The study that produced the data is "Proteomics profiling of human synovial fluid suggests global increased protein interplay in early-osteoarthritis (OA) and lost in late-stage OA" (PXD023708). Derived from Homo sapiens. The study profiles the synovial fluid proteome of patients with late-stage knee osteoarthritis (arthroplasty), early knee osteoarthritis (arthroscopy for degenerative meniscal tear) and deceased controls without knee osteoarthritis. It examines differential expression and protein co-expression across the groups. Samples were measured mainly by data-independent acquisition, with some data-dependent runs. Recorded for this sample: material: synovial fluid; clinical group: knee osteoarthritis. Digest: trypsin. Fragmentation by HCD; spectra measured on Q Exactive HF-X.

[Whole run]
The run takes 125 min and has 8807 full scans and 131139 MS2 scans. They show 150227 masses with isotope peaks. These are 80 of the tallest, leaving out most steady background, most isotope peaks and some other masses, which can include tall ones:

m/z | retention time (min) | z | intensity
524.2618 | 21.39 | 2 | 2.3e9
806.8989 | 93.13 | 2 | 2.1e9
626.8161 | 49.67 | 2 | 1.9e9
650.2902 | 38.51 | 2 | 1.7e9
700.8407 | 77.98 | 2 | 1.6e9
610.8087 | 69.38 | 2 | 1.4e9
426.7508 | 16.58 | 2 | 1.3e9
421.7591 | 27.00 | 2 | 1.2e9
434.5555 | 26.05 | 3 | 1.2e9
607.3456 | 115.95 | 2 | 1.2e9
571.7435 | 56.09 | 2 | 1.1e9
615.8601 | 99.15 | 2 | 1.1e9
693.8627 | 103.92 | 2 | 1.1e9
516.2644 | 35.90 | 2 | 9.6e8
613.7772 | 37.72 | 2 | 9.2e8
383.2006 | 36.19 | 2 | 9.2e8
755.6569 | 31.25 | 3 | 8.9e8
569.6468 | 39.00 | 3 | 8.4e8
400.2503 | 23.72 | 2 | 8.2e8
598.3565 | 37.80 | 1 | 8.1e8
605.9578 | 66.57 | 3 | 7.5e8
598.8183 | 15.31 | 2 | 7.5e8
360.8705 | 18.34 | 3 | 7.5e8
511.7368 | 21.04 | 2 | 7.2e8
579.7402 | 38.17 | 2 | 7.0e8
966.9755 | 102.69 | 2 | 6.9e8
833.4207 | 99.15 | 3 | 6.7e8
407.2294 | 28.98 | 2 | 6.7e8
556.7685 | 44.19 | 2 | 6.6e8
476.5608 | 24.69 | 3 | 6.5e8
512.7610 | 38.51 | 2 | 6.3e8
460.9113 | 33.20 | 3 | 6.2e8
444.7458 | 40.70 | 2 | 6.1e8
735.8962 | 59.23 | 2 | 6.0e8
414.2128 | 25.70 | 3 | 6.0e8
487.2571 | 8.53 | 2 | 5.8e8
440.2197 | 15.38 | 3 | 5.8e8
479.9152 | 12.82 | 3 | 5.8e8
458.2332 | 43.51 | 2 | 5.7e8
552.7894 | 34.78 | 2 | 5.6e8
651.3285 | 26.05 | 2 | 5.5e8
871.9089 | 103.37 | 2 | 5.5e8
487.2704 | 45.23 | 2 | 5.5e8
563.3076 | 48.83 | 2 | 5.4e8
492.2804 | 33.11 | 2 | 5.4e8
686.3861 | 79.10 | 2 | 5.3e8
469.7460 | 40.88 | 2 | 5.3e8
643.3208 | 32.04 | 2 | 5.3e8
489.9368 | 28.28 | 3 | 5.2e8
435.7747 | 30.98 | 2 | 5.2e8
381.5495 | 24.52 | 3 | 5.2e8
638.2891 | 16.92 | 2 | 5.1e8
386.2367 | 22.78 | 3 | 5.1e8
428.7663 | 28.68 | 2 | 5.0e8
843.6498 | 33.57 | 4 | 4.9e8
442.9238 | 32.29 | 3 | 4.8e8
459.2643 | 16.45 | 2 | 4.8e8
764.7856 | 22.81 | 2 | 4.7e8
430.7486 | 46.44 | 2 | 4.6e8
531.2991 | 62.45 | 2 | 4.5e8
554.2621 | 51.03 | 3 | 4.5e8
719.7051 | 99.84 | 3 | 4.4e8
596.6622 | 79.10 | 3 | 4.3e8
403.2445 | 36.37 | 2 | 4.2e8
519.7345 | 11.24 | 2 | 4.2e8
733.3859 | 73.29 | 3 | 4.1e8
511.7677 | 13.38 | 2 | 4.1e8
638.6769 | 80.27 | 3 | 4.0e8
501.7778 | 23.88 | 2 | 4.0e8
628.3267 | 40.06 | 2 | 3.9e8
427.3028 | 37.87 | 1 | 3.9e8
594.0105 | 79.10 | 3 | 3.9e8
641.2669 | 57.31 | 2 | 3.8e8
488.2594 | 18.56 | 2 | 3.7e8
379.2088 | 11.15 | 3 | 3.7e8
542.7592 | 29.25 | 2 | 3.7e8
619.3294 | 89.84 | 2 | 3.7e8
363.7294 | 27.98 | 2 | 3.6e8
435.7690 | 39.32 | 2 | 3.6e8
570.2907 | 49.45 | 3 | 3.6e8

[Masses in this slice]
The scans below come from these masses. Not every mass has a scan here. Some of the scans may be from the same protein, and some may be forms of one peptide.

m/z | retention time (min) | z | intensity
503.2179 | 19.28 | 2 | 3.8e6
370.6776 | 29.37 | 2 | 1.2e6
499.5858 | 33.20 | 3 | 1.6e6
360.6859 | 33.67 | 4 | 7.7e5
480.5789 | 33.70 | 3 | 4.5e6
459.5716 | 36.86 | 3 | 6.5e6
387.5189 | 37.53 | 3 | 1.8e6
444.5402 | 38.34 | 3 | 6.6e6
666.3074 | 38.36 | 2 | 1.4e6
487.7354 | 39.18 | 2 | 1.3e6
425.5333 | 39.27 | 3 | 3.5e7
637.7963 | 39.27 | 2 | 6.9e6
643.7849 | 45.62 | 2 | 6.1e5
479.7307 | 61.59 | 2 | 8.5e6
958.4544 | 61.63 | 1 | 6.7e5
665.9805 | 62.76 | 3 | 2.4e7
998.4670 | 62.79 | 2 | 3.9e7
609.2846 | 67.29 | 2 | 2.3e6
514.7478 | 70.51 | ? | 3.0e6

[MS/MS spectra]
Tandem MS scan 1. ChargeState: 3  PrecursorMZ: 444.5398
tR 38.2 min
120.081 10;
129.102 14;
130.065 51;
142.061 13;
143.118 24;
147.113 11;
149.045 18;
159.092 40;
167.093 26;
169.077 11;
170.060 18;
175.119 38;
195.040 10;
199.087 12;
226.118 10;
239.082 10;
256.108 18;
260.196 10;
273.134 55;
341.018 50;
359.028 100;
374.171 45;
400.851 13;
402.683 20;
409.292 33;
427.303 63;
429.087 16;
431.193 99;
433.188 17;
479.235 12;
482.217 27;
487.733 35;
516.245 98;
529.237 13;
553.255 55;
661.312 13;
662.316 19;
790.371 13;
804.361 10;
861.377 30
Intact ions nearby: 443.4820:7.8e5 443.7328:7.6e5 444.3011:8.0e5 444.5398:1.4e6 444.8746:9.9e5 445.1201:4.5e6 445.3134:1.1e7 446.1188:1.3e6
Best match: NWGLGGH(+57.02)AFC(+57.02)R [90%]
From: Coagulation factor XII (F12, P00748)
Identified fragments: F immonium at 120.081, W immonium at 159.092, y1 at 175.119, a2 at 273.134, y5(2+) at 374.171, y6(2+) at 402.683, y7(2+) at 431.193, y3 at 482.217, y8(2+) at 487.733, y9(2+) at 516.245, y4 at 553.255, y6 at 804.361, y7 at 861.377

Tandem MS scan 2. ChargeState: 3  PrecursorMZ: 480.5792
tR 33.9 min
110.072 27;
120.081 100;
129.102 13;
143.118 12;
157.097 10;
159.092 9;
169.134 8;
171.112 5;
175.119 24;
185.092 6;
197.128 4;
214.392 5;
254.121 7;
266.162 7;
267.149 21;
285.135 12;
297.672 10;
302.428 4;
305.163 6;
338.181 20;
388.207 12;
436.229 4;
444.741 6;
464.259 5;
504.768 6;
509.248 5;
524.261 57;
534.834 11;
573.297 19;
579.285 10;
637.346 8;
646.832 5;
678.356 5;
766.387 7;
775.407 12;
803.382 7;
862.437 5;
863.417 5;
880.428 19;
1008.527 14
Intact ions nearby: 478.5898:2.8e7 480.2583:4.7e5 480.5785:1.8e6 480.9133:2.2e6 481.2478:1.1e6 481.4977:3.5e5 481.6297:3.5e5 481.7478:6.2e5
Best match: FFHKNEIWYR [99%]
From: Coagulation factor XII (F12, P00748)
Identified fragments: H immonium at 110.072, F immonium at 120.081, W immonium at 159.092, y1 at 175.119, y3-NH3(2+) at 254.121, internal HK at 266.162, a2 at 267.149, internal FH at 285.135, y2 at 338.181, y7(2+) at 504.768, internal HKNE at 509.248, y3 at 524.261, y8(2+) at 573.297, y4 at 637.346, y9(2+) at 646.832, y5 at 766.387, b6 at 803.382, y6 at 880.428, y7 at 1008.527

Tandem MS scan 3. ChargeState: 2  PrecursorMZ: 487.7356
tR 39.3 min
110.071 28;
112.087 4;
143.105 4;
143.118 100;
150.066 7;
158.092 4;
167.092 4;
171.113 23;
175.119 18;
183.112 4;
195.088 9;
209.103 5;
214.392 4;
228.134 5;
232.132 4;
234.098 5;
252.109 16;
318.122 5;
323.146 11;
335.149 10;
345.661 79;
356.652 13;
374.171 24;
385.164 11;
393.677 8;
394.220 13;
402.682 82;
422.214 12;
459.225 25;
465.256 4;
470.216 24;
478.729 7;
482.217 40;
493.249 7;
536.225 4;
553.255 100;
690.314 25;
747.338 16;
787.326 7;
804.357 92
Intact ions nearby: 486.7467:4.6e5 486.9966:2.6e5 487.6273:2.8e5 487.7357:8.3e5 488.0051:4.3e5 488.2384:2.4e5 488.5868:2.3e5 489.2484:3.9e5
Compared with scan 1, this peptide measures about 357.14 Da lighter. The peaks in common include scan 1's y1, y3 and y4.
Best match: GLGGHAFC(+57.02)R [99%]
From: Coagulation factor XII (F12, P00748)
Identified fragments: H immonium at 110.071, R-NH3 immonium at 112.087, a2 at 143.118, y1-NH3 at 158.092, internal GH-CO at 167.092, b2 at 171.113, y1 at 175.119, internal GH at 195.088, internal HA at 209.103, b3 at 228.134, internal GGH at 252.109, y2-NH3 at 318.122, internal GGHA at 323.146, y2 at 335.149, y5(2+) at 345.661, y6(2+) at 374.171, a5 at 394.220, y7(2+) at 402.682, b5 at 422.214, y8(2+) at 459.225, a6 at 465.256, parent-H2O(2+) at 478.729, y3 at 482.217, b6 at 493.249, y4-NH3 at 536.225, y4 at 553.255, y5 at 690.314, y6 at 747.338, y7-NH3 at 787.326, y7 at 804.357

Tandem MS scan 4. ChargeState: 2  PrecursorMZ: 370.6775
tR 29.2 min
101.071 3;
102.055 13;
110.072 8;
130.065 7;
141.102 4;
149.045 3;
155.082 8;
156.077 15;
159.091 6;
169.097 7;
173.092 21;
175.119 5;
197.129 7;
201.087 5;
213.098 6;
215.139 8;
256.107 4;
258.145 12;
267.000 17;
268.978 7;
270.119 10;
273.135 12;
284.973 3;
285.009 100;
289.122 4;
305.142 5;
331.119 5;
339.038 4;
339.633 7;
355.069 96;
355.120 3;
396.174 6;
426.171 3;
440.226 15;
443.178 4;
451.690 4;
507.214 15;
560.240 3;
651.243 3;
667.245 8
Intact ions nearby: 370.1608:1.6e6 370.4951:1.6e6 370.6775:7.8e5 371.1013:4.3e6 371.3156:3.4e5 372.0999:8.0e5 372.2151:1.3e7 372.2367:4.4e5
Best match: NWGLGGH [70%]
From: Coagulation factor XII (F12, P00748), if the peptide is right
Identified fragments: H immonium at 110.072, y1 at 156.077, W immonium at 159.091, y2 at 213.098, y3 at 270.119, a2 at 273.135, y5 at 440.226

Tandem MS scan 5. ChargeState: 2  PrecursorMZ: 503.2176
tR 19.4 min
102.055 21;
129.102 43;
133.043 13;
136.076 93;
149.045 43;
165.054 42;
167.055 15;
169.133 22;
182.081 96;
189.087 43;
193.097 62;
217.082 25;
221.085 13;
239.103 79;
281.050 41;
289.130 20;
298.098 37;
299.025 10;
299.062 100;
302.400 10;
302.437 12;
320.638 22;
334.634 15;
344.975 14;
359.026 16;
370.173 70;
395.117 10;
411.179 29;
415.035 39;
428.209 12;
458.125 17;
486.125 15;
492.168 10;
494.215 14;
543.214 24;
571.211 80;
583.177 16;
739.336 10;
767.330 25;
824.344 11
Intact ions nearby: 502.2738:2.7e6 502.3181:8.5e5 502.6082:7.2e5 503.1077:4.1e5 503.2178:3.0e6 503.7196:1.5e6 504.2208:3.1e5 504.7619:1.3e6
Best match: LC(+57.02)HC(+57.02)PVGY [98%]
From: Coagulation factor XII (F12, P00748)
Identified fragments: C(cam) immonium at 133.043, Y immonium at 136.076, y1 at 182.081, y2 at 239.103, b5(2+) at 334.634, b3 at 411.179, internal C(+57.02)HC(+57.02) at 458.125, parent-H2O(2+) at 494.215, a4 at 543.214, b4 at 571.211, a6 at 739.336, b6 at 767.330, b7 at 824.344

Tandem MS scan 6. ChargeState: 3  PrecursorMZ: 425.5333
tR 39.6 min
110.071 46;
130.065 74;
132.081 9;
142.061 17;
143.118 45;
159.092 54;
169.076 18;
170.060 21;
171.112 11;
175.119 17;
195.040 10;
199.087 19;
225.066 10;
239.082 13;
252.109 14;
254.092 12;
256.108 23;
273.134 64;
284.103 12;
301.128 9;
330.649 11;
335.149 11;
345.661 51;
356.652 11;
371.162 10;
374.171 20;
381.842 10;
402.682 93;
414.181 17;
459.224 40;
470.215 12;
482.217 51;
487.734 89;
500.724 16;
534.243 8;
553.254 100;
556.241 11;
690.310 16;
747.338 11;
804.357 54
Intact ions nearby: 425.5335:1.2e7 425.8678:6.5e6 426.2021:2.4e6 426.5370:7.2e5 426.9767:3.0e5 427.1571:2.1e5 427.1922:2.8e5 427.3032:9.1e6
Relative to scan 1, the neutral mass is about 57.02 Da lighter. Recurring here: scan 1's y1, y3 and y4. Moved by the same mass, divided by the ion's charge: scan 1's y5(2+) to 345.661, y6 to 747.338, y6(2+) to 374.171, y7 to 804.357, y7(2+) to 402.682.
Best match: NWGLGGHAFC(+57.02)R [99%]
From: Coagulation factor XII (F12, P00748)
Identified fragments: H immonium at 110.071, internal GL-CO at 143.118, W immonium at 159.092, internal GL at 171.112, y1 at 175.119, internal GGH at 252.109, a2 at 273.134, b2-NH3 at 284.103, b2 at 301.128, y2 at 335.149, y5(2+) at 345.661, y6(2+) at 374.171, y7(2+) at 402.682, y8(2+) at 459.224, y3 at 482.217, y9(2+) at 487.734, y4 at 553.254, y5 at 690.310, y6 at 747.338, y7 at 804.357

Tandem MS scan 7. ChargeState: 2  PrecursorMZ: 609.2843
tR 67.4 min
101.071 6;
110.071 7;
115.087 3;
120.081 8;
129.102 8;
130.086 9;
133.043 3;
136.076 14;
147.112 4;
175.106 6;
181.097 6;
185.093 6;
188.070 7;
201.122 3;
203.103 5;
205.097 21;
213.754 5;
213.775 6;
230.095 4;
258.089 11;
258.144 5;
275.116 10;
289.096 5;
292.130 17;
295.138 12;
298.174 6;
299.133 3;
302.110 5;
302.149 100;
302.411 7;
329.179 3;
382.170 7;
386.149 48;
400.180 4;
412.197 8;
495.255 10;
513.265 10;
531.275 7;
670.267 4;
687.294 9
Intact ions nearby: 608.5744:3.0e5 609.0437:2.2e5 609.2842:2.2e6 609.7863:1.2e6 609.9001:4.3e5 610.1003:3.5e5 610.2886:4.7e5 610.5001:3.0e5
Best match: TTLSGAPC(+57.02)QPW [80%]
From: Coagulation factor XII (F12, P00748), if the peptide is right
Identified fragments: Q immonium at 101.071, C(cam) immonium at 133.043, a2 at 175.106, b2-H2O at 185.093, internal LS at 201.122, b2 at 203.103, y1 at 205.097, internal PC(+57.02)-CO at 230.095, internal PC(+57.02) at 258.089, internal LSG at 258.144, internal C(+57.02)Q at 289.096, b3-H2O at 298.174, y2 at 302.149, internal LSGA at 329.179, internal PC(+57.02)Q at 386.149, y3-H2O at 412.197, b6-H2O at 513.265, b6 at 531.275, y5-NH3 at 670.267, y5 at 687.294

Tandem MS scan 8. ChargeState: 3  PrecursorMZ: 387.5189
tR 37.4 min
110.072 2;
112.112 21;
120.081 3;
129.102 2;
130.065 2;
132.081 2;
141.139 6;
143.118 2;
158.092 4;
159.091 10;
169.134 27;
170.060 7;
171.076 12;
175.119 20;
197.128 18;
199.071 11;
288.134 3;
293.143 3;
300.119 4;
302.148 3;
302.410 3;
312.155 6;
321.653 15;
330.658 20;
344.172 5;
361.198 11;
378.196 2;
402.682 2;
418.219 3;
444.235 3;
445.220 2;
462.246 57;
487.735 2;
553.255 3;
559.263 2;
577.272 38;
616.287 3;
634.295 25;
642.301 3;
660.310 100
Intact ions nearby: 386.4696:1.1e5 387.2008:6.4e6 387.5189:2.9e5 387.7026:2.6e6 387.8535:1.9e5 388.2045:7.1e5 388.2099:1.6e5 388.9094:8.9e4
Against scan 6, the neutral mass is about 114.04 Da lighter. Shared peaks include scan 6's y1, y4, y7(2+) and y9(2+).
Best match: WGLGGHAFC(+57.02)R [70%]
From: Coagulation factor XII (F12, P00748), if the peptide is right
Identified fragments: H immonium at 110.072, F immonium at 120.081, y1-NH3 at 158.092, W immonium at 159.091, y1 at 175.119, y7(2+) at 402.682, y9(2+) at 487.735, y4 at 553.255

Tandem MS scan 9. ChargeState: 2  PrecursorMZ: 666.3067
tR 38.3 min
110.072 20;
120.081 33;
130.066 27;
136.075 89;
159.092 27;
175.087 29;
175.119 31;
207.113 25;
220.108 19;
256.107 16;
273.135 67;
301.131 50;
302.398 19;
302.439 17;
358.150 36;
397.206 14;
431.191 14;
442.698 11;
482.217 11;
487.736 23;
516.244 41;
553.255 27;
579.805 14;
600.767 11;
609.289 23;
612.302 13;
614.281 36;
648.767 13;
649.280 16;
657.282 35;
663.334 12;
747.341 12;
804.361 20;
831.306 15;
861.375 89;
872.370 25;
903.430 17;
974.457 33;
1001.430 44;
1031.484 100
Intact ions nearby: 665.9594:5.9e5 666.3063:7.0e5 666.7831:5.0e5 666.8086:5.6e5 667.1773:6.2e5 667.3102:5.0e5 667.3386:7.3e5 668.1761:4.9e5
Same neutral mass as scan 1, in a different charge state and at about the same time. Recurring here: that scan's y1, y3, y4, y6, y7, y7(2+), y8(2+) and y9(2+).
Best match: NWGLGGH(+57.02)AFC(+57.02)R [90%]
From: Coagulation factor XII (F12, P00748)
Identified fragments: H immonium at 110.072, F immonium at 120.081, W immonium at 159.092, y1 at 175.119, a2 at 273.135, b2 at 301.131, b3 at 358.150, y7(2+) at 431.191, y3 at 482.217, y8(2+) at 487.736, y9(2+) at 516.244, y4 at 553.255, y10-NH3(2+) at 600.767, y10(2+) at 609.289, y5 at 747.341, y6 at 804.361, y7 at 861.375, y8 at 974.457, y9 at 1031.484

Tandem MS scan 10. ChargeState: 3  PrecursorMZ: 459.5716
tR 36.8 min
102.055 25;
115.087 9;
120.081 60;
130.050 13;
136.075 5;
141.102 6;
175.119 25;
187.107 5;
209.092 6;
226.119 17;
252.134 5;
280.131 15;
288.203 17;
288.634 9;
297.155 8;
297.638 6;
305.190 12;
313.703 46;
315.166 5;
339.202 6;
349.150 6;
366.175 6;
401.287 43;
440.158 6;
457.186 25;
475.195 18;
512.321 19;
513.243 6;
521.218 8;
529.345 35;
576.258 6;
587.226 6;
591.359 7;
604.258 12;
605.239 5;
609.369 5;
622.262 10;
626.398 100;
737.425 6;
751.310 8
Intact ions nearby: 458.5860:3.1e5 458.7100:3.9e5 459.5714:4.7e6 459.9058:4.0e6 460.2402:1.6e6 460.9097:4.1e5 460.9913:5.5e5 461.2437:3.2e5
Best match: EK(+57.02)C(+57.02)FEPQLLR [35%] or (+57.02)-EKC(+57.02)FEPQLLR [35%]
Positional isomers that this scan does not fully resolve.
From: Coagulation factor XII (F12, P00748), if the peptide is right
Identified fragments, assuming the first: a1 at 102.055, F immonium at 120.081, y1 at 175.119, internal PQ at 226.119, y2 at 288.203, b2-H2O at 297.155, y5-NH3(2+) at 305.190, y5(2+) at 313.703, b2 at 315.166, internal PQL at 339.202, y3 at 401.287, b3-H2O at 457.186, b3 at 475.195, y4-NH3 at 512.321, y4 at 529.345, b4-H2O at 604.258, b4-NH3 at 605.239, y5-NH3 at 609.369, b4 at 622.262, y5 at 626.398, y6-H2O at 737.425, b5 at 751.310

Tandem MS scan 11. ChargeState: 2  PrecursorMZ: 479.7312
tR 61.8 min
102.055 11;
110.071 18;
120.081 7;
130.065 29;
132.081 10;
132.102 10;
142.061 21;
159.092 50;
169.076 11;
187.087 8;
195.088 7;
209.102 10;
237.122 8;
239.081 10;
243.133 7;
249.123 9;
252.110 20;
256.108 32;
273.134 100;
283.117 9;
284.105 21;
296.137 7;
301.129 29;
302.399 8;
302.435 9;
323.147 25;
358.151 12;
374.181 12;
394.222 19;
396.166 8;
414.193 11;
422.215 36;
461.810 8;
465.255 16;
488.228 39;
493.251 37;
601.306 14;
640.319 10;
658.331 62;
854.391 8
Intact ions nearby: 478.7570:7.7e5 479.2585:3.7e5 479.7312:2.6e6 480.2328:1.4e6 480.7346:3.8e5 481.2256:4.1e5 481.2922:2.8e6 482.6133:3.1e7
Against scan 6, the neutral mass is about 316.13 Da lighter. The peaks in common include that scan's b2. Shifted by that mass: scan 6's y4 to 237.122 (y2 here), y5 to 374.181 (y3 here), y7 to 488.228 (y5 here).
Best match: NWGLGGHAF [99%]
From: Coagulation factor XII (F12, P00748)
Identified fragments: H immonium at 110.071, F immonium at 120.081, W immonium at 159.092, internal GH at 195.088, internal HA at 209.102, y2 at 237.122, internal GGH at 252.110, a2 at 273.134, b2-H2O at 283.117, b2-NH3 at 284.105, b2 at 301.129, internal GGHA at 323.147, b3 at 358.151, y3 at 374.181, y5 at 488.228, y6 at 601.306, y7 at 658.331

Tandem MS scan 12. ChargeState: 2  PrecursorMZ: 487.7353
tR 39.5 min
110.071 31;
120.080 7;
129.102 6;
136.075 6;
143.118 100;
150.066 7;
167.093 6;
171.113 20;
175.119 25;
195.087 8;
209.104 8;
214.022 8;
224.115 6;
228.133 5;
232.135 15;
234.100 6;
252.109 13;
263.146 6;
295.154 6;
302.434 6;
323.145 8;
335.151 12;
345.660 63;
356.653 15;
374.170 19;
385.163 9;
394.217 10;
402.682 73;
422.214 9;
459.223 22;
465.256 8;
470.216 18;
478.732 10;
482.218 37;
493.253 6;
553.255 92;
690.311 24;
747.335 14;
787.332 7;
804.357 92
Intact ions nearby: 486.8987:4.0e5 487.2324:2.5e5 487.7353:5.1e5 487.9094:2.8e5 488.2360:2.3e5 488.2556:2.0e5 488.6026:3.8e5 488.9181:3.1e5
Same precursor as scan 3 and at about the same time. The peaks in common include that scan's y4, y5, y5(2+), y6, y6(2+), y7, y7(2+) and y8(2+).
Best match: GLGGHAFC(+57.02)R [99%]
From: Coagulation factor XII (F12, P00748)
Identified fragments: H immonium at 110.071, F immonium at 120.080, a2 at 143.118, internal GH-CO at 167.093, b2 at 171.113, y1 at 175.119, internal GH at 195.087, internal HA at 209.104, b3 at 228.133, internal GGH at 252.109, internal GGHA at 323.145, y2 at 335.151, y5(2+) at 345.660, y6(2+) at 374.170, a5 at 394.217, y7(2+) at 402.682, b5 at 422.214, y8(2+) at 459.223, a6 at 465.256, parent-H2O(2+) at 478.732, y3 at 482.218, b6 at 493.253, y4 at 553.255, y5 at 690.311, y6 at 747.335, y7-NH3 at 787.332, y7 at 804.357

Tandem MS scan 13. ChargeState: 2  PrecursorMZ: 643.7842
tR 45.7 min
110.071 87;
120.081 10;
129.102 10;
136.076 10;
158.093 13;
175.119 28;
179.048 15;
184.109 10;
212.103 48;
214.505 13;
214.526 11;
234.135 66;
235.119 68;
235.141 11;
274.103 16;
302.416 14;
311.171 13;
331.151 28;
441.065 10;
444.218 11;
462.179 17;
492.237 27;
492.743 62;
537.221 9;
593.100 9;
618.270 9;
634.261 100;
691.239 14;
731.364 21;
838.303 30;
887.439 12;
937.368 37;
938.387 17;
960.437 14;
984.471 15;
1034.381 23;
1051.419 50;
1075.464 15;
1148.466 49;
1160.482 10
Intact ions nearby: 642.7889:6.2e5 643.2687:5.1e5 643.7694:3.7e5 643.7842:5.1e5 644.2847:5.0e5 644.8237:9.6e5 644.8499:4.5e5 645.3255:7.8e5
Best match: NPDNDIRPWC(+57.02) [90%]
From: Coagulation factor XII (F12, P00748)
Identified fragments: y1 at 179.048, a2 at 184.109, b2 at 212.103, y3 at 462.179, y5 at 731.364, y7 at 960.437, y8 at 1075.464

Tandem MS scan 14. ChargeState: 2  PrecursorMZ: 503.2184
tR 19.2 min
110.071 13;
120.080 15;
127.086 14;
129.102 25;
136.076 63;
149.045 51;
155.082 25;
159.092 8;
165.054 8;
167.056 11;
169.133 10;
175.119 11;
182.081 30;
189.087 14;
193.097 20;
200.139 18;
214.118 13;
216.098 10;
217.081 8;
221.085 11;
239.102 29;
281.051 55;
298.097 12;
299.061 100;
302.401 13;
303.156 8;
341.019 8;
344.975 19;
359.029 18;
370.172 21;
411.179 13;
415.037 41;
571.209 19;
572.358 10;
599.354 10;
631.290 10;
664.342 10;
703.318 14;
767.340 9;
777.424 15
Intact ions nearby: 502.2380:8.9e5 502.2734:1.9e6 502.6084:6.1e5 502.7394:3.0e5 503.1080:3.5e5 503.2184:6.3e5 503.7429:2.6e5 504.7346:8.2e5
Same precursor as scan 5 and at about the same time. The peaks in common include scan 5's b3, b4, b6, y1 and y2.
Best match: LC(+57.02)HC(+57.02)PVGY [95%]
From: Coagulation factor XII (F12, P00748)
Identified fragments: H immonium at 110.071, Y immonium at 136.076, y1 at 182.081, y2 at 239.102, b3 at 411.179, b4 at 571.209, b6 at 767.340

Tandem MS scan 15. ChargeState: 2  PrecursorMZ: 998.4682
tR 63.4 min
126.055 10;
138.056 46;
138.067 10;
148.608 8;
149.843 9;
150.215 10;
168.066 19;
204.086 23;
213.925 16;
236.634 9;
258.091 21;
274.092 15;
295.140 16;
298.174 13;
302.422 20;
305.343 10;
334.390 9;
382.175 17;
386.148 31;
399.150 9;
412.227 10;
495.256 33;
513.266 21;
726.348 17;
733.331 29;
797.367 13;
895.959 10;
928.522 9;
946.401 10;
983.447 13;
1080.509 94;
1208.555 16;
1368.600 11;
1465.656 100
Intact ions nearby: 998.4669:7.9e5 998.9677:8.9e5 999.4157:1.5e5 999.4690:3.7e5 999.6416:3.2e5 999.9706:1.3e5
Best match: TTLSGAPC(+57.02)QPWASEATYR [90%]
From: Coagulation factor XII (F12, P00748)
Identified fragments: internal PC(+57.02) at 258.091, b3-H2O at 298.174, internal PC(+57.02)Q at 386.148, b6-H2O at 513.266, y6 at 726.348, y12(2+) at 733.331, y7 at 797.367, y8 at 983.447, y9 at 1080.509, y10 at 1208.555, y11 at 1368.600, y12 at 1465.656

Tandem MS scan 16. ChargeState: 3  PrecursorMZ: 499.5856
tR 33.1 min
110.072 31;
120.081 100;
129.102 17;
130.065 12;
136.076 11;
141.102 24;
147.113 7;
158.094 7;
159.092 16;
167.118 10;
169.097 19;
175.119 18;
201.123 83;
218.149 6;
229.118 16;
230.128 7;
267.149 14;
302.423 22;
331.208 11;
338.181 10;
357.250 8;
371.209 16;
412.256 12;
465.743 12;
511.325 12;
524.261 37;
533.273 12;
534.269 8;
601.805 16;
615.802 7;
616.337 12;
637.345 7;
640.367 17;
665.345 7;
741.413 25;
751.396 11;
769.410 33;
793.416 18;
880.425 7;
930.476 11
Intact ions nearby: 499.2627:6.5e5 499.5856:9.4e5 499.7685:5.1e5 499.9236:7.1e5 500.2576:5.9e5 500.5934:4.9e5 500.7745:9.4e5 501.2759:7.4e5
Relative to scan 2, the neutral mass is about 57.02 Da heavier. The peaks in common include scan 2's y1, y2, y3, y4 and y6. Moved by the same mass, divided by the ion's charge: scan 2's y7(2+) to 533.273, y8(2+) to 601.805.
Best match: FFHK(+57.02)NEIWYR [70%] or FFH(+57.02)KNEIWYR [5%]
Positional isomers that this scan does not fully resolve.
From: Coagulation factor XII (F12, P00748), if the peptide is right
Identified fragments, assuming the first: H immonium at 110.072, F immonium at 120.081, Y immonium at 136.076, y1-NH3 at 158.094, W immonium at 159.092, y1 at 175.119, a2 at 267.149, y2 at 338.181, y3 at 524.261, y7(2+) at 533.273, y8(2+) at 601.805, y4 at 637.345, y6 at 880.425

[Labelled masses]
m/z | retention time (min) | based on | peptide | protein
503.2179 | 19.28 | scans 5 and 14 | LC(+57.02)HC(+57.02)PVGY | F12
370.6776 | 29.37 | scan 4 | NWGLGGH (uncertain) | F12, if the peptide is right
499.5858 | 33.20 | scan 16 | FFHK(+57.02)NEIWYR (uncertain) | F12, if the peptide is right
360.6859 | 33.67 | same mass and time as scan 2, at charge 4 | FFHKNEIWYR | F12
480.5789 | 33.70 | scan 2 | FFHKNEIWYR | F12
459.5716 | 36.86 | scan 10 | EK(+57.02)C(+57.02)FEPQLLR (only a guess) | F12, if the peptide is right
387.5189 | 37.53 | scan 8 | WGLGGHAFC(+57.02)R (uncertain) | F12, if the peptide is right
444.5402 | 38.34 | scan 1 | NWGLGGH(+57.02)AFC(+57.02)R | F12
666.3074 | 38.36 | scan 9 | NWGLGGH(+57.02)AFC(+57.02)R | F12
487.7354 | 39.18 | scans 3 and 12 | GLGGHAFC(+57.02)R | F12
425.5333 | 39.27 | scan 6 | NWGLGGHAFC(+57.02)R | F12
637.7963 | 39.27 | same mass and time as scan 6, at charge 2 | NWGLGGHAFC(+57.02)R | F12
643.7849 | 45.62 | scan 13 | NPDNDIRPWC(+57.02) | F12
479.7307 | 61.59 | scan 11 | NWGLGGHAF | F12
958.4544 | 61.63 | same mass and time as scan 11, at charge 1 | NWGLGGHAF | F12
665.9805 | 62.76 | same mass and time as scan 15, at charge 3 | TTLSGAPC(+57.02)QPWASEATYR | F12
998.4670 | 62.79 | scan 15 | TTLSGAPC(+57.02)QPWASEATYR | F12
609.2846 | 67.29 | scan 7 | TTLSGAPC(+57.02)QPW (uncertain) | F12, if the peptide is right
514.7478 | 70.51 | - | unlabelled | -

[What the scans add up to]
- Scans 1, 2, 3, 5, 6, 9, 11, 12, 13, 14 and 15: 7 peptides of Coagulation factor XII (F12, P00748). These scans cover residues 143-152, 197-204, 231-248 and 257-277 of its 615 residues. Scans 4, 7, 8, 10 and 16 may belong here too.